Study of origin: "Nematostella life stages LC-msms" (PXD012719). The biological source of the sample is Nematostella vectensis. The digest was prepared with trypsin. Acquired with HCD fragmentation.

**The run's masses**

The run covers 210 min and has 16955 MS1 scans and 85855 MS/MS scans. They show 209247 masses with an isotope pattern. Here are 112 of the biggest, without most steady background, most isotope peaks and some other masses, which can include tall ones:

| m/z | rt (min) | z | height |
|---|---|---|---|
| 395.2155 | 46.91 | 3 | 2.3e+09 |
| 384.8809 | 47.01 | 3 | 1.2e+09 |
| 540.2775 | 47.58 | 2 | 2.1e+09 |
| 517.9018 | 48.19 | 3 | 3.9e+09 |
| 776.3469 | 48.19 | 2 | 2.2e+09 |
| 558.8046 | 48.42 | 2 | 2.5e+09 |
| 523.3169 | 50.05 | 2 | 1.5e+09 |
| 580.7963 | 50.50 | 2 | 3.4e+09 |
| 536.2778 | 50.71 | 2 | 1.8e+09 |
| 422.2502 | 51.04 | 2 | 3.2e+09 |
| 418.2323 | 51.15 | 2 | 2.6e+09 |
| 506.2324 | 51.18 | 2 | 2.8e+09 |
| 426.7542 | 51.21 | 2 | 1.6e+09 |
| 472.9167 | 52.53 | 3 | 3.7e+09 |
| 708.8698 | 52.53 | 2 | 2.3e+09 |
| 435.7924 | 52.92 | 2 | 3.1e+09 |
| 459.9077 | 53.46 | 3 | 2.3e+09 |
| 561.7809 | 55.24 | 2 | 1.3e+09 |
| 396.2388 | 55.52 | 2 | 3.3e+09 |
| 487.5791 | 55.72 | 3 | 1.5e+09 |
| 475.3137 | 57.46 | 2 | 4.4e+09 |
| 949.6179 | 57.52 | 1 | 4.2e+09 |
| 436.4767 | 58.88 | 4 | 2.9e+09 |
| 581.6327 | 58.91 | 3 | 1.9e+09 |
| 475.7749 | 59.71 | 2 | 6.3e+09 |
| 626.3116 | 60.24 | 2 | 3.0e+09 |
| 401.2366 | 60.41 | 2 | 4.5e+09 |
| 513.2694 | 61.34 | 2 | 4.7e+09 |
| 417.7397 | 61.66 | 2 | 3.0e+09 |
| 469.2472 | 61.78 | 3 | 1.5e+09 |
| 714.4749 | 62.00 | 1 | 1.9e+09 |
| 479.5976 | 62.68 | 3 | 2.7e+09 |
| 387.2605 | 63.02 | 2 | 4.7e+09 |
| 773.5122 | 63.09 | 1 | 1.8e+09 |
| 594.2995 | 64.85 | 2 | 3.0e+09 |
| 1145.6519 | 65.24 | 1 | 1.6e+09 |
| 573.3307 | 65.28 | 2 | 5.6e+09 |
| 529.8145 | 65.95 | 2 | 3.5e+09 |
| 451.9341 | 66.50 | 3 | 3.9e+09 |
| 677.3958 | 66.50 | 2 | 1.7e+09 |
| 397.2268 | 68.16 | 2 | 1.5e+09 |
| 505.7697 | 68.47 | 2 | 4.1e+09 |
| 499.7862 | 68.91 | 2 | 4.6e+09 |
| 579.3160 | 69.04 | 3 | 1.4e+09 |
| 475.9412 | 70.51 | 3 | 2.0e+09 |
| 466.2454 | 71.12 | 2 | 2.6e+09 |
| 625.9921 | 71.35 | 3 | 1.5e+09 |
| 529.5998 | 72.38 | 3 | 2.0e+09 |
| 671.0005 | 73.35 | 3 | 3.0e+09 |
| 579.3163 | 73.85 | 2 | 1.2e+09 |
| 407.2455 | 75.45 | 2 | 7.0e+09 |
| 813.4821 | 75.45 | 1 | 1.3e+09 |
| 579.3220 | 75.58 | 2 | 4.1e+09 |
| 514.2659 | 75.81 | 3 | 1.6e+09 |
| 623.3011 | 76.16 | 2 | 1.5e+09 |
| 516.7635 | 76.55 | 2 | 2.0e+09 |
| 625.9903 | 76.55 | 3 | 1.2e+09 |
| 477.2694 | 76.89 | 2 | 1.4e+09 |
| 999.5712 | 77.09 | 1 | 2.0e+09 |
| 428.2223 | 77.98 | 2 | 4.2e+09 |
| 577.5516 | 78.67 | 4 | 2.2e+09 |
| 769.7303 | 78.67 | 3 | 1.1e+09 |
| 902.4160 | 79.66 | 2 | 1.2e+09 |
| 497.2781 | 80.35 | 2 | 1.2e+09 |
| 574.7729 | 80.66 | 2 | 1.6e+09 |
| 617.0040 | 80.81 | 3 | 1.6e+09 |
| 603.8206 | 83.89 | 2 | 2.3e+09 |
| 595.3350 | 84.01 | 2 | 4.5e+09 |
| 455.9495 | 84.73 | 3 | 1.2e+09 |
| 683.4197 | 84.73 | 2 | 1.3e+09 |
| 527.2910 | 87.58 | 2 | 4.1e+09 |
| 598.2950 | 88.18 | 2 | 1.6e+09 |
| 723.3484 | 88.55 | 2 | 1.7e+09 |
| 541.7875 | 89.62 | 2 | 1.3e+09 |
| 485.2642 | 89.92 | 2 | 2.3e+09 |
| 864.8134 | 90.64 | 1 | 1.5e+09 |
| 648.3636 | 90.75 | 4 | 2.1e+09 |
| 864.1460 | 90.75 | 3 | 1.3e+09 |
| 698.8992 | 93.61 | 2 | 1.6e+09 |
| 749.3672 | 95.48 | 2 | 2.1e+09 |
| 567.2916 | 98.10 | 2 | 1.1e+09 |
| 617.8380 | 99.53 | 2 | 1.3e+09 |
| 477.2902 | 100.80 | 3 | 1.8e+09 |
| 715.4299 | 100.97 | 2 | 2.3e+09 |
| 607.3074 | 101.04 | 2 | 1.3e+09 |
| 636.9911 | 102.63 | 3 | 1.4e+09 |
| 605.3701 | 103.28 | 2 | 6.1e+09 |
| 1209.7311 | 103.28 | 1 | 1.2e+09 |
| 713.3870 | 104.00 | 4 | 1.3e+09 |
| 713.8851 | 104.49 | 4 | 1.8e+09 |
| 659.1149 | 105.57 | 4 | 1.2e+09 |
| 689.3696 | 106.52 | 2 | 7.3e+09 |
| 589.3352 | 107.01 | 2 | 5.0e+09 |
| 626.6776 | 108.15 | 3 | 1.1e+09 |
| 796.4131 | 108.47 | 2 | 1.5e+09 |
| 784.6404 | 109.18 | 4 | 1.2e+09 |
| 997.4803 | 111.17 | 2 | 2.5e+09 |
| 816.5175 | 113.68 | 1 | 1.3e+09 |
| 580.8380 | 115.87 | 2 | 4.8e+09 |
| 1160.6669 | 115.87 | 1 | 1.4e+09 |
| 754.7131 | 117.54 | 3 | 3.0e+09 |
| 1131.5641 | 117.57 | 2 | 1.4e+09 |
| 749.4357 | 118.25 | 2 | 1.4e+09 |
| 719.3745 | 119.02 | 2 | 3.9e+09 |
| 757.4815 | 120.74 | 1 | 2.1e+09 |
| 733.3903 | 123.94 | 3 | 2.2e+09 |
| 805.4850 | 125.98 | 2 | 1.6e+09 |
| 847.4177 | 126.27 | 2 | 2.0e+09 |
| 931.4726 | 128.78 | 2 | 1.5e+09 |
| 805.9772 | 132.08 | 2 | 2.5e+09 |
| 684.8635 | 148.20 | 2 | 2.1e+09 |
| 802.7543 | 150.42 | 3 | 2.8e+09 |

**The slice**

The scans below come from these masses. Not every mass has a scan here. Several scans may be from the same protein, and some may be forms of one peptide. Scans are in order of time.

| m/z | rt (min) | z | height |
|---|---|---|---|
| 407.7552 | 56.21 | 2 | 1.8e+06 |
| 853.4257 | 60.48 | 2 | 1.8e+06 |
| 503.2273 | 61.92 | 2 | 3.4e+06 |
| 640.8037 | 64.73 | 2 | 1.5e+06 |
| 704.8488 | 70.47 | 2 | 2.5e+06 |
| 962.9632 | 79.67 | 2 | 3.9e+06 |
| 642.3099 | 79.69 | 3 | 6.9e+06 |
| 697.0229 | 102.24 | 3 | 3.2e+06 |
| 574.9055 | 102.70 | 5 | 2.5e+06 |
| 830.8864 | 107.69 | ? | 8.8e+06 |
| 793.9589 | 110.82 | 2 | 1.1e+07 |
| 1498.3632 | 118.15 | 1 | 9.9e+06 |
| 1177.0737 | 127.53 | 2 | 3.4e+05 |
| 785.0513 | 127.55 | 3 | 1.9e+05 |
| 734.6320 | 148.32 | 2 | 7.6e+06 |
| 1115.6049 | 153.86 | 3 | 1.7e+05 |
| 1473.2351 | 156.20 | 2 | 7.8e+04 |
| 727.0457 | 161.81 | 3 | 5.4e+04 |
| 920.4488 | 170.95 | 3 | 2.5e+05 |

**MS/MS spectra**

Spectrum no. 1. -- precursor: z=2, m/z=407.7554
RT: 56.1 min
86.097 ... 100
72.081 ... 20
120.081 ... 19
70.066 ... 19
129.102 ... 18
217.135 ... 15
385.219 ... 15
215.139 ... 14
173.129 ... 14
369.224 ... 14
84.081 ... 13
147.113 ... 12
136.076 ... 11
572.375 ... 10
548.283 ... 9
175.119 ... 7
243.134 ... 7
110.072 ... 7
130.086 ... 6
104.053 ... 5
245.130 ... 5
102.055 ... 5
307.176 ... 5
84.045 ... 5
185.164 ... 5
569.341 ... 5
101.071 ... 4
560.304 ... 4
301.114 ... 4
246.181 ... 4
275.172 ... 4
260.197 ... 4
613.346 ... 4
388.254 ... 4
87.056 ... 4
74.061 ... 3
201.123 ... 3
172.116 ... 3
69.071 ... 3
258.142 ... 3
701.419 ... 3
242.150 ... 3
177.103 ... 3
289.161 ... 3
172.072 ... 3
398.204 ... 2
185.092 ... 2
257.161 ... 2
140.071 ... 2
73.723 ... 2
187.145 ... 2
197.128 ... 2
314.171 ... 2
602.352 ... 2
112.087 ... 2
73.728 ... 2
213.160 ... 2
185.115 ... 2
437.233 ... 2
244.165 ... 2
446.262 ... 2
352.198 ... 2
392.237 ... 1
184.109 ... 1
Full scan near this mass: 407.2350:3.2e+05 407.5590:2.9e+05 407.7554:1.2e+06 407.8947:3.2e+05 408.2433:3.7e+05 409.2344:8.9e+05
Interpretation: LEALLQK
Confidence in the match: 99%
From: Cysteine--tRNA ligase, cytoplasmic (NEMVEDRAFT_v1g159064, A7RID2)
Peak labels: 86.097 is imm. L/I, 129.102 is y1-H2O, 215.139 is a2, 84.081 is imm. K-NH3, 147.113 is y1, 572.375 is y5, 243.134 is b2, 130.086 is y1-NH3, 102.055 is imm. E, 84.045 is imm. E-H2O, 101.071 is imm. Q, 275.172 is y2, 388.254 is y3, 258.142 is y2-NH3, 701.419 is y6, 257.161 is y2-H2O, 314.171 is b3

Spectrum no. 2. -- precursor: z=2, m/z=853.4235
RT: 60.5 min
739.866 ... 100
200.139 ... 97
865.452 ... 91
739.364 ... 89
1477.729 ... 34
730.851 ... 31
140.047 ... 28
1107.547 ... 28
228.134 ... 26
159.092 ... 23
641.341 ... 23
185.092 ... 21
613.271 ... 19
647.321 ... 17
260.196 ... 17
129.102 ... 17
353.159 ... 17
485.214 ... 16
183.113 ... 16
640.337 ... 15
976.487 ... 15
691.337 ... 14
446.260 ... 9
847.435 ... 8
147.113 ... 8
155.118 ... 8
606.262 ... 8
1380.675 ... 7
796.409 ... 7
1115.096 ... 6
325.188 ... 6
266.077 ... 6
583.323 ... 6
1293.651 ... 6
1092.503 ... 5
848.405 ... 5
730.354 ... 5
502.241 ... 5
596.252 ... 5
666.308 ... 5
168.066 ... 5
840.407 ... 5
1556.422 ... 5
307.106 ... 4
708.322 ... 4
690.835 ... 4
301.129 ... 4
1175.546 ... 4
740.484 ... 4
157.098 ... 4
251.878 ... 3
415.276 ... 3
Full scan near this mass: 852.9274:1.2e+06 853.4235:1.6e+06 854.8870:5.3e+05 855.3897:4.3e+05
Interpretation: NLPSWNQPQGHGELK isolated at M+1
Confidence in the match: 99%
From: Cysteine--tRNA ligase, cytoplasmic (NEMVEDRAFT_v1g159064, A7RID2)
Peak labels: 739.866 is y13^2+i, 200.139 is a2, 865.452 is y8, 739.364 is y13^2, 1477.729 is y13, 730.851 is y13-NH3^2, 1107.547 is y10, 228.134 is b2, 159.092 is imm. W, 641.341 is y6+i, 185.092 is PS internal, 613.271 is PSWNQ internal, 647.321 is y11^2, 260.196 is y2, 129.102 is y1-H2O, 485.214 is PSWN internal, 640.337 is y6, 976.487 is y9-NH3, 691.337 is y12^2+i, 446.260 is y4, 847.435 is y8-H2O, 147.113 is y1, 606.262 is PQGHGE internal, 1380.675 is y12, 325.188 is b3, 583.323 is y5, 1293.651 is y11, 730.354 is y13-H2O^2, 840.407 is b7, 690.835 is y12^2, 301.129 is WN internal, 157.098 is PS-CO internal

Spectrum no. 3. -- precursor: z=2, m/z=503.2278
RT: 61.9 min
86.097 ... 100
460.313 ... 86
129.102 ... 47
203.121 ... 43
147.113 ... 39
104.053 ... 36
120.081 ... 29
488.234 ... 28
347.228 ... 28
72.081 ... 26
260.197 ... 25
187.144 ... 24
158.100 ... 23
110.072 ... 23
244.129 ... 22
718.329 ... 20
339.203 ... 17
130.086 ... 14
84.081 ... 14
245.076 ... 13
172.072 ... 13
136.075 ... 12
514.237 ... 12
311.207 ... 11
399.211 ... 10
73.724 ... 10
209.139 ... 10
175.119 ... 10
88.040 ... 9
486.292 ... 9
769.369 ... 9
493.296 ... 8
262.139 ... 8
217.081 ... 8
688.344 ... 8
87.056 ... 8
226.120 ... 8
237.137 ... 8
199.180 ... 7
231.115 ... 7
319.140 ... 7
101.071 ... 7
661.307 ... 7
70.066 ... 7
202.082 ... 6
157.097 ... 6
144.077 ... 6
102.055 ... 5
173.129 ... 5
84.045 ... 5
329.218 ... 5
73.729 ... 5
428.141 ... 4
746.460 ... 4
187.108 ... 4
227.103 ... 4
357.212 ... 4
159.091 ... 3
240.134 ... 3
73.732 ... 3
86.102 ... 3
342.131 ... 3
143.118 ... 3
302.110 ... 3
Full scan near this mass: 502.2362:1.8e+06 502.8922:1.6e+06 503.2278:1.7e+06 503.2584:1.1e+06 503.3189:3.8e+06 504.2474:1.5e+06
Interpretation: unassigned

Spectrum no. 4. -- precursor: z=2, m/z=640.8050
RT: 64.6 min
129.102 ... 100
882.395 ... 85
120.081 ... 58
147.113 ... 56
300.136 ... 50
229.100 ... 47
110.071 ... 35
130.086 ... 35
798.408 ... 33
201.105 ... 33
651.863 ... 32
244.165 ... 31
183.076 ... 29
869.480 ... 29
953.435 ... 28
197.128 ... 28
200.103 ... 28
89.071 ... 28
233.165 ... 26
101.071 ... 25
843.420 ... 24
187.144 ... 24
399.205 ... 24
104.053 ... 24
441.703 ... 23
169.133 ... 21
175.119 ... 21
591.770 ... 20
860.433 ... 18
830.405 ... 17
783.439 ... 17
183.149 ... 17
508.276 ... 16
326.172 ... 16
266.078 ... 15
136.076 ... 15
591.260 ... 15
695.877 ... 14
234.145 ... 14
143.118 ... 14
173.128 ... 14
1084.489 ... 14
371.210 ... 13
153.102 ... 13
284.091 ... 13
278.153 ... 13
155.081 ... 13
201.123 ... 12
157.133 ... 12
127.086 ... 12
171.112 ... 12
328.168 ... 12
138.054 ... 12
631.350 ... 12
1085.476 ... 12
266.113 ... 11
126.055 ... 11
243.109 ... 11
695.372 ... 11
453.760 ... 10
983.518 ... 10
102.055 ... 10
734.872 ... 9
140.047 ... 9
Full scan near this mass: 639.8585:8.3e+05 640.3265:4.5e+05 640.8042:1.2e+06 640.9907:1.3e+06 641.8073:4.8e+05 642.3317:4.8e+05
Interpretation: VPMAPGYSAEMK
Confidence in the match: 99%
From: Mitochondrial enolase superfamily member 1 (NEMVEDRAFT_v1g157829, A7RF96)
Peak labels: 129.102 is y1-H2O, 882.395 is y8, 147.113 is y1, 300.136 is PMA internal, 130.086 is y1-NH3, 953.435 is y9, 197.128 is b2, 399.205 is b4, 104.053 is imm. M, 441.703 is y8^2, 169.133 is a2, 136.076 is imm. Y, 371.210 is a4, 278.153 is y2, 328.168 is b3, 102.055 is imm. E

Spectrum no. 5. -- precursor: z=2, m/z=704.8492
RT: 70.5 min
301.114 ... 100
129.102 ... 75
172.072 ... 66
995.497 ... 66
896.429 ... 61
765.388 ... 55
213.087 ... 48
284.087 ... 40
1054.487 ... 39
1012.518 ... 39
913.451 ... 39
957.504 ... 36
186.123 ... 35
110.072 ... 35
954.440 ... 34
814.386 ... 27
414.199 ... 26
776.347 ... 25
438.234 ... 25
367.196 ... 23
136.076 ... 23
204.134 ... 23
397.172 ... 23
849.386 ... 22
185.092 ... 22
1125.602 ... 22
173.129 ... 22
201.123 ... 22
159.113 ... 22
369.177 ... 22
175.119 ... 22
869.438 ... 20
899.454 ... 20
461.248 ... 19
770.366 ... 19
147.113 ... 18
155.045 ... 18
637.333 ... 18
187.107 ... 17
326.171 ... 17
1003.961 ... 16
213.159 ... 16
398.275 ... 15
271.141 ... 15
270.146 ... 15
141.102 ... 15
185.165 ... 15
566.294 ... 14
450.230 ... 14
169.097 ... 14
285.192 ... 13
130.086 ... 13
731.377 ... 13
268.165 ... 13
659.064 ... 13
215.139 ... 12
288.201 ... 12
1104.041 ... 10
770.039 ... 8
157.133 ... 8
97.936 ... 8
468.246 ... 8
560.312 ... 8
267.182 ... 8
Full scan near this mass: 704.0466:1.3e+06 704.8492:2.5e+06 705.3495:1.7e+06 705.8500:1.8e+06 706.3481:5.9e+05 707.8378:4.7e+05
Interpretation: GNEIVMGAAQAYGK
Confidence in the match: 99%
From: Mitochondrial enolase superfamily member 1 (NEMVEDRAFT_v1g157829, A7RF96)
Peak labels: 301.114 is b3, 129.102 is y1-H2O, 172.072 is b2, 995.497 is y10, 896.429 is y9, 765.388 is y8, 284.087 is b3-NH3, 954.440 is b10-NH3, 414.199 is b4, 438.234 is y4, 367.196 is y3, 136.076 is imm. Y, 204.134 is y2, 397.172 is b4-NH3, 147.113 is y1, 155.045 is b2-NH3, 637.333 is y6, 187.107 is y2-NH3, 213.159 is IV internal, 271.141 is AAQ internal, 185.165 is IV-CO internal, 566.294 is y5, 130.086 is y1-NH3
Probable co-eluting peptide: GKVIVVAYANYGR/2 at m/z 705.40, with 175.119 is y1, 186.123 is b2, 285.192 is b3, 398.275 is b4, 814.386 is y7, 913.451 is y8, 1012.518 is y9, 1125.602 is y10

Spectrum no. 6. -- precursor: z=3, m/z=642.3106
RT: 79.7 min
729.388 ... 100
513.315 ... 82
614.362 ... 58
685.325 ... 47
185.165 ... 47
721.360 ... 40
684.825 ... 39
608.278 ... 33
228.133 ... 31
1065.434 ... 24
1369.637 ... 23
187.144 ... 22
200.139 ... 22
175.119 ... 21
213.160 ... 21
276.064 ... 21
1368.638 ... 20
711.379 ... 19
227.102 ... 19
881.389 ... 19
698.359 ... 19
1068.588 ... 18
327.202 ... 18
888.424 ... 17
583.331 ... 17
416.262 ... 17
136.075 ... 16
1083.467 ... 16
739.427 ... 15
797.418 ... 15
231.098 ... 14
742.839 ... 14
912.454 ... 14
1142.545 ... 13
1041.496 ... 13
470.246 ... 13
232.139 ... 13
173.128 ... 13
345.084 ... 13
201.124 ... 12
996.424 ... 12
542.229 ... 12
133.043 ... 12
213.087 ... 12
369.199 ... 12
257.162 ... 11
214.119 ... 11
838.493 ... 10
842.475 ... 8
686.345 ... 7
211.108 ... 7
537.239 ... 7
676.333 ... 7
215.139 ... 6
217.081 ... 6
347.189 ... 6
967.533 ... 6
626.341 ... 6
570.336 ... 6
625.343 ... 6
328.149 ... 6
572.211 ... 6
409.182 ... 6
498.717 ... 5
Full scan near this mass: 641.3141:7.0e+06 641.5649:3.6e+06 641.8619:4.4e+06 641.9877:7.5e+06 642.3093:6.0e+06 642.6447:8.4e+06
Interpretation: DGVHQALC[Carbamidomethyl]DSIDTPGALR
Confidence in the match: 99%
From: Cysteine--tRNA ligase, cytoplasmic (NEMVEDRAFT_v1g159064, A7RID2)
Peak labels: 729.388 is y7, 513.315 is y5, 614.362 is y6, 721.360 is b7, 608.278 is b6, 1065.434 is b10-H2O, 175.119 is y1, 276.064 is C[Carbamidomethyl]D internal, 711.379 is y7-H2O, 881.389 is b8, 416.262 is y4, 1083.467 is b10, 173.128 is SI-CO internal, 201.124 is SI internal, 996.424 is b9, 542.229 is b10^2, 133.043 is imm. C(cam), 257.162 is y5^2, 842.475 is y8, 537.239 is b5, 217.081 is DT internal, 409.182 is b4, 498.717 is b9^2

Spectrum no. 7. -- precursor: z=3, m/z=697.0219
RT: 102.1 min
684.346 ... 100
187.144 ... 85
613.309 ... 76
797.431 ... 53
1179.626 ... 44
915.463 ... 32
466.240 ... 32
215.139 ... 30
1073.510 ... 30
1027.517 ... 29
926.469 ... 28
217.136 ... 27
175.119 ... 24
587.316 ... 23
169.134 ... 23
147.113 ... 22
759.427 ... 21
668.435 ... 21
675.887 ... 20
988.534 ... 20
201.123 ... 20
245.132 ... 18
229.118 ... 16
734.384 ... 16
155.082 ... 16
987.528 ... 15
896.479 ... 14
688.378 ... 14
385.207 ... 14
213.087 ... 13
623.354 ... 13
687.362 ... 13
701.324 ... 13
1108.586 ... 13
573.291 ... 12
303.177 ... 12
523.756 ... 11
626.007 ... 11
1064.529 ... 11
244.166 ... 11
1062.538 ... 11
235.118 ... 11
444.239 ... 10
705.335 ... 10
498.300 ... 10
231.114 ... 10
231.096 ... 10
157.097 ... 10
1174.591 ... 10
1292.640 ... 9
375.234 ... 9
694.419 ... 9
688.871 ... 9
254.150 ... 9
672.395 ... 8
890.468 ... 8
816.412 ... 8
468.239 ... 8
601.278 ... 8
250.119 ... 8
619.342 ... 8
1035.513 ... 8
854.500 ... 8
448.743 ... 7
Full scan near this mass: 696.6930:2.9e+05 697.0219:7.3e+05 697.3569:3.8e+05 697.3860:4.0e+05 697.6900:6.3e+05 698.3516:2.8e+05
Interpretation: VEPHANGPLFTELAFYQR
Confidence in the match: 99%
From: non-specific serine/threonine protein kinase (NEMVEDRAFT_v1g12051, A7SXP0)
Peak labels: 684.346 is y5, 613.309 is y4, 797.431 is y6, 915.463 is b9, 466.240 is y3, 1027.517 is y8, 926.469 is y7, 175.119 is y1, 201.123 is a2, 229.118 is b2, 573.291 is b11-H2O^2, 303.177 is y2, 1062.538 is b10, 705.335 is b7, 1174.591 is y9, 1292.640 is b12

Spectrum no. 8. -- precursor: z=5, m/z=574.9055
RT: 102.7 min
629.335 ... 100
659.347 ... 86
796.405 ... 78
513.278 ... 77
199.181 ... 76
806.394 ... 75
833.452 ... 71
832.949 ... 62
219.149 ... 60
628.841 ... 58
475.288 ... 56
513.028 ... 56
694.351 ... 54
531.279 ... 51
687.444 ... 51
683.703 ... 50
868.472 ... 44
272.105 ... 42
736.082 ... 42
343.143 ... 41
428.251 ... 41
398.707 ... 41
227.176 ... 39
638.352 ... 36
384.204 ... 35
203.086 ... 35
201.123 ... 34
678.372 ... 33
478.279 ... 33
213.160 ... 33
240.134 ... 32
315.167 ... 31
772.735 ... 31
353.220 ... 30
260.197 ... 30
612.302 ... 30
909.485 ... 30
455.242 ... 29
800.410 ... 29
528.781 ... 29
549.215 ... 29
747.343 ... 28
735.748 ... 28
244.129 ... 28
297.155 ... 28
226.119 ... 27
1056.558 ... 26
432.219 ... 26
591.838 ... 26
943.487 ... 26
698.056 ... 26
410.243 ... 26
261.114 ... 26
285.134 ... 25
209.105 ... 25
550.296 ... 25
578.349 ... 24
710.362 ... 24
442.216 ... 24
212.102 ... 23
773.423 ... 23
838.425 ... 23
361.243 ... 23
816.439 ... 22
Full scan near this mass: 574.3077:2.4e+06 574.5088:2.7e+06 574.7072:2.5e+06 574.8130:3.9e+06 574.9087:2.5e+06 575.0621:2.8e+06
Interpretation: no peptide assigned

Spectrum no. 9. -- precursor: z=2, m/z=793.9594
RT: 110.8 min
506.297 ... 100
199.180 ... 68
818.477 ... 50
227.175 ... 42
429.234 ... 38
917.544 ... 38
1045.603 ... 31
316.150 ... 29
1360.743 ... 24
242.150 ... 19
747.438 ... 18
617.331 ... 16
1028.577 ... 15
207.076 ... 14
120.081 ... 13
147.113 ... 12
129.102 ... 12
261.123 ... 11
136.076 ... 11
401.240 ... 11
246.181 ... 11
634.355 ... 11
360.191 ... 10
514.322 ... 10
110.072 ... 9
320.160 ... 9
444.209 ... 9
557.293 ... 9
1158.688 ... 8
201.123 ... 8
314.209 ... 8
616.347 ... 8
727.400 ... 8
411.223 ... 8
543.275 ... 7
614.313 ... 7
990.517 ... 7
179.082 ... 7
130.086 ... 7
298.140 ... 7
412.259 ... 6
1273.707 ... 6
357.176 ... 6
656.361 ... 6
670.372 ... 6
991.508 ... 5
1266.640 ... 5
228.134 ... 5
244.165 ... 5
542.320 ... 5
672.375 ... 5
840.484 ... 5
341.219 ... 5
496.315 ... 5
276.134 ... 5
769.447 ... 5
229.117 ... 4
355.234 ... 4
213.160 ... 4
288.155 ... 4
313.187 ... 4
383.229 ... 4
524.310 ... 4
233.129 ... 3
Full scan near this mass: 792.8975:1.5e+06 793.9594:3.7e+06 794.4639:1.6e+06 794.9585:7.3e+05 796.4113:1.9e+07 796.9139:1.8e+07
Interpretation: ILSDIQVALQPYVK
Confidence in the match: 99%
From: Cysteine--tRNA ligase, cytoplasmic (NEMVEDRAFT_v1g159064, A7RID2)
Peak labels: 506.297 is y4, 199.180 is a2, 818.477 is y7, 227.175 is b2, 429.234 is b4, 917.544 is y8, 1045.603 is y9, 316.150 is LSD internal, 1360.743 is y12, 242.150 is IQ internal, 747.438 is y6, 617.331 is y5-NH3, 1028.577 is y9-NH3, 147.113 is y1, 129.102 is y1-H2O, 261.123 is PY internal, 136.076 is imm. Y, 401.240 is a4, 246.181 is y2, 634.355 is y5, 360.191 is PYV internal, 514.322 is a5, 444.209 is SDIQ internal, 1158.688 is y10, 201.123 is LS internal, 314.209 is b3, 411.223 is b4-H2O, 130.086 is y1-NH3, 298.140 is LSD-H2O internal, 1273.707 is y11, 357.176 is DIQ internal, 670.372 is b6, 228.134 is QV internal, 542.320 is b5, 840.484 is b8, 341.219 is IQV internal, 769.447 is b7, 229.117 is DI internal, 313.187 is ALQ internal, 524.310 is b5-H2O, 233.129 is PY-CO internal

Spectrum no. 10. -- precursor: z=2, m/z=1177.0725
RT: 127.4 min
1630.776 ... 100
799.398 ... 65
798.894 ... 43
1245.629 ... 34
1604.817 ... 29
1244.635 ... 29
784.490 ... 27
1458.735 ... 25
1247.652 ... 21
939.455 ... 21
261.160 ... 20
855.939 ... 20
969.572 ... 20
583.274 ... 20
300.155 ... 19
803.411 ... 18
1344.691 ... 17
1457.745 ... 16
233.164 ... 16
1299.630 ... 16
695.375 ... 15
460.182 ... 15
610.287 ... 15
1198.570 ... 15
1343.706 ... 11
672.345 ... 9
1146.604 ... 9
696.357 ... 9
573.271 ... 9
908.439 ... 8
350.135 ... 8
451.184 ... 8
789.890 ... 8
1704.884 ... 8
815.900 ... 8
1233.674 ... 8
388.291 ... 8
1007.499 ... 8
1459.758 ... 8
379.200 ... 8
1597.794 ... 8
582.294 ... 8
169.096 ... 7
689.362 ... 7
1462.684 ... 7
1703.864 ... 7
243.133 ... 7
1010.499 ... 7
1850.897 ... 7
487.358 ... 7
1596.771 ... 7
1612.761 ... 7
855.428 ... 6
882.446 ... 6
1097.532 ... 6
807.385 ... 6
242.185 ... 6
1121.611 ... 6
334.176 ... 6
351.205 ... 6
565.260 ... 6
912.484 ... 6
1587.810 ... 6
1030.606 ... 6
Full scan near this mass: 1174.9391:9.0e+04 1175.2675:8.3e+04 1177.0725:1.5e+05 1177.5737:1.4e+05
Interpretation: LFLEGYPAYTTSAGWLGYTDK
Confidence in the match: 99%
From: Mitochondrial enolase superfamily member 1 (NEMVEDRAFT_v1g157829, A7RF96)
Peak labels: 1630.776 is y15, 939.455 is y8, 261.160 is b2, 583.274 is y5, 300.155 is LEG internal, 233.164 is a2, 1299.630 is y12, 1198.570 is y11, 696.357 is y6, 350.135 is EGY internal, 815.900 is y15^2, 1462.684 is y13, 1010.499 is y9, 1612.761 is y15-H2O, 882.446 is y7, 1097.532 is y10, 807.385 is y15-NH3^2, 334.176 is LGY internal, 565.260 is y5-H2O

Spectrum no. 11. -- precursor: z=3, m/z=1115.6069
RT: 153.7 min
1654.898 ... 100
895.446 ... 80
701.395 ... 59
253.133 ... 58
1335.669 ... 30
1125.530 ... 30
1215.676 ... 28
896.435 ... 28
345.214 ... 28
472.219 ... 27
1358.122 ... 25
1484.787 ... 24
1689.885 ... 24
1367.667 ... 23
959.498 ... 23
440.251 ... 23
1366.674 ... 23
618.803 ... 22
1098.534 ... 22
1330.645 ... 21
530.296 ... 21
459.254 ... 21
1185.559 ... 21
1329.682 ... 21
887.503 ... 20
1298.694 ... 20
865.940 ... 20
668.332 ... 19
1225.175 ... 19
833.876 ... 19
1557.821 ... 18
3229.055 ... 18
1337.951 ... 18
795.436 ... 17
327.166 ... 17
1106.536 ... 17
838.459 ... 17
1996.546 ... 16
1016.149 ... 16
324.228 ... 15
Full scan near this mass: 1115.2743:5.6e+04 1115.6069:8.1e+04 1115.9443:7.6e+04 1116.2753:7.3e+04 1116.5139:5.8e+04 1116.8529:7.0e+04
Interpretation: LQPPSGSDLPPYNPILPASAITQVMLIANPTK isolated at M+1
Confidence in the match: 90%
From: ADP-ribosylation factor-binding protein GGA1 (NEMVEDRAFT_v1g240781, A7RUG6)
Peak labels: 1654.898 is y16, 895.446 is b9, 1215.676 is y11, 345.214 is y3, 472.219 is PPYN internal, 1689.885 is b16, 1367.667 is b13+i, 440.251 is PASAI internal, 1366.674 is b13, 530.296 is y5, 459.254 is y4, 887.503 is y8, 1225.175 is y23^2, 327.166 is PASA internal, 324.228 is PIL internal

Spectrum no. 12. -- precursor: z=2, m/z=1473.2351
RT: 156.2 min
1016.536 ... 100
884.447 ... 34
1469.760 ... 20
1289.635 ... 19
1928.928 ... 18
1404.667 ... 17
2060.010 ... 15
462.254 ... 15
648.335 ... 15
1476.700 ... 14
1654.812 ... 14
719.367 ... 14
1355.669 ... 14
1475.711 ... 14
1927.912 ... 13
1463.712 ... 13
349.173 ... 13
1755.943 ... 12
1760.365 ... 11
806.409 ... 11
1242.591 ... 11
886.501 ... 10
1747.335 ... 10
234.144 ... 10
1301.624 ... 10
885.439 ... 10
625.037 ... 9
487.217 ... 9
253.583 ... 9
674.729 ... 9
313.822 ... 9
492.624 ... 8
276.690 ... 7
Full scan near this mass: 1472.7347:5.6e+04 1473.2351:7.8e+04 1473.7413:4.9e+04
Interpretation: GKADDVQAVTQELLADASDPLSAWLDSK isolated at M+2
Confidence in the match: 99%
From: Cysteine--tRNA ligase, cytoplasmic (NEMVEDRAFT_v1g159064, A7RID2)
Peak labels: 1016.536 is y9, 884.447 is b9, 1289.635 is y12, 1928.928 is b19+i, 1404.667 is y13, 2060.010 is y19, 462.254 is y4, 648.335 is y5, 1654.812 is b16, 719.367 is y6, 1355.669 is b13, 1475.711 is y14, 1927.912 is b19, 1463.712 is p-NH3^2, 349.173 is y3, 806.409 is y7, 1242.591 is b12, 234.144 is y2, 487.217 is b5

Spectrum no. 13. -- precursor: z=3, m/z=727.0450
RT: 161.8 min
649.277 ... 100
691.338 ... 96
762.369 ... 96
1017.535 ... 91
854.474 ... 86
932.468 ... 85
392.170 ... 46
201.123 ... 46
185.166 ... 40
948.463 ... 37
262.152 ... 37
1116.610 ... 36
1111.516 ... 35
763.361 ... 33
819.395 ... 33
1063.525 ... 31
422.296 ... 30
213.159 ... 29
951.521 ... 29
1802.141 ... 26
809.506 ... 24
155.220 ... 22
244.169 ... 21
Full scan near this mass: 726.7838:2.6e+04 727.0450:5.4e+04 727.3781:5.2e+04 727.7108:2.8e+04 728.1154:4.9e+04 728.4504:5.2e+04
Interpretation: RGDLEILGYVMLQWLC[Carbamidomethyl]GR
Confidence in the match: 90%
From: non-specific serine/threonine protein kinase (NEMVEDRAFT_v1g12051, A7SXP0)
Peak labels: 691.338 is y5, 1017.535 is b9, 854.474 is b8, 932.468 is y7, 392.170 is y3, 1116.610 is b10, 819.395 is y6, 1063.525 is y8

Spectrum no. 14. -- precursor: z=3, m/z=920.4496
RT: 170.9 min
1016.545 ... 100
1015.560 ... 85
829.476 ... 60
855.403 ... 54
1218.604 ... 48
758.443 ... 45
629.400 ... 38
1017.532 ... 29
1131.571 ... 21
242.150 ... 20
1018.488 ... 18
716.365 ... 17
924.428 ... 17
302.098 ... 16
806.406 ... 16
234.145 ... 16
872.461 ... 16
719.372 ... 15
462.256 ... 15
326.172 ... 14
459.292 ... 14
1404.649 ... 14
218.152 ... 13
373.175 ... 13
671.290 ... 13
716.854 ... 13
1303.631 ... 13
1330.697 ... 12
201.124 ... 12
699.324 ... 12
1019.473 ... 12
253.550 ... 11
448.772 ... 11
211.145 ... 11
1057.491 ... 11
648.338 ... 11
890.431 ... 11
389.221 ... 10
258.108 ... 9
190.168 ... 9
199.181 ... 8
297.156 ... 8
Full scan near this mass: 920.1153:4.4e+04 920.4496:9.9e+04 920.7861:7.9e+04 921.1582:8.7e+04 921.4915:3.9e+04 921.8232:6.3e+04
Interpretation: ADDVQAVTQELLADASDPLSAWLDSK isolated at M+1
Confidence in the match: 85%
From: Cysteine--tRNA ligase, cytoplasmic (NEMVEDRAFT_v1g159064, A7RID2)
Peak labels: 1016.545 is y9, 1218.604 is y11, 1131.571 is y10, 302.098 is b3, 806.406 is y7, 234.145 is y2, 719.372 is y6, 462.256 is y4, 326.172 is DPL internal, 1404.649 is y13, 699.324 is b7, 1057.491 is b10, 648.338 is y5, 258.108 is ADA internal

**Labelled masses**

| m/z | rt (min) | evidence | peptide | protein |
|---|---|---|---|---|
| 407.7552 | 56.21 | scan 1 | LEALLQK | Cysteine--tRNA ligase, cytoplasmic (A7RID2) |
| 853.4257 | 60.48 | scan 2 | NLPSWNQPQGHGELK isolated at M+1 | Cysteine--tRNA ligase, cytoplasmic (A7RID2) |
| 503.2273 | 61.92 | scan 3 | unassigned | - |
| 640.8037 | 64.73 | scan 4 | VPMAPGYSAEMK | Mitochondrial enolase superfamily member 1 (A7RF96) |
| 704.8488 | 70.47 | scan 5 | GNEIVMGAAQAYGK | Mitochondrial enolase superfamily member 1 (A7RF96) |
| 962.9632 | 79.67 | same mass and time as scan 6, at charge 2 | DGVHQALC[Carbamidomethyl]DSIDTPGALR | Cysteine--tRNA ligase, cytoplasmic (A7RID2) |
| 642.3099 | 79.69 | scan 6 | DGVHQALC[Carbamidomethyl]DSIDTPGALR | Cysteine--tRNA ligase, cytoplasmic (A7RID2) |
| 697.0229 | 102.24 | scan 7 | VEPHANGPLFTELAFYQR | non-specific serine/threonine protein kinase (A7SXP0) |
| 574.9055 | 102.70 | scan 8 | unassigned | - |
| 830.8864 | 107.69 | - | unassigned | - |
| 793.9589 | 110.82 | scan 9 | ILSDIQVALQPYVK | Cysteine--tRNA ligase, cytoplasmic (A7RID2) |
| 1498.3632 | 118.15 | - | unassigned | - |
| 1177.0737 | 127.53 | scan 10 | LFLEGYPAYTTSAGWLGYTDK | Mitochondrial enolase superfamily member 1 (A7RF96) |
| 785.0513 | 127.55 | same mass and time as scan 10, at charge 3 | LFLEGYPAYTTSAGWLGYTDK | Mitochondrial enolase superfamily member 1 (A7RF96) |
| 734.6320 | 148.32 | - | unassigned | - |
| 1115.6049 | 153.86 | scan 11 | LQPPSGSDLPPYNPILPASAITQVMLIANPTK isolated at M+1 | ADP-ribosylation factor-binding protein GGA1 (A7RUG6) |
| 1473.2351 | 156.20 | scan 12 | GKADDVQAVTQELLADASDPLSAWLDSK isolated at M+2 | Cysteine--tRNA ligase, cytoplasmic (A7RID2) |
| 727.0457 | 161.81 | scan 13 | RGDLEILGYVMLQWLC[Carbamidomethyl]GR | non-specific serine/threonine protein kinase (A7SXP0) |
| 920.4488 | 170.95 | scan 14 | ADDVQAVTQELLADASDPLSAWLDSK isolated at M+1 | Cysteine--tRNA ligase, cytoplasmic (A7RID2) |

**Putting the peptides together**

- Scans 1, 2, 6, 9, 12 and 14: 6 peptides of Cysteine--tRNA ligase, cytoplasmic (NEMVEDRAFT_v1g159064, A7RID2). These scans cover residues 5-19, 114-127, 155-189 and 484-501 of its 634 residues.
- Scans 4, 5 and 10: 3 peptides of Mitochondrial enolase superfamily member 1 (NEMVEDRAFT_v1g157829, A7RF96). These scans cover residues 58-71, 179-199 and 405-416 of its 442 residues.
- Scans 7 and 13: 2 peptides of non-specific serine/threonine protein kinase (NEMVEDRAFT_v1g12051, A7SXP0). These scans cover residues 67-84 and 238-255 of its 335 residues.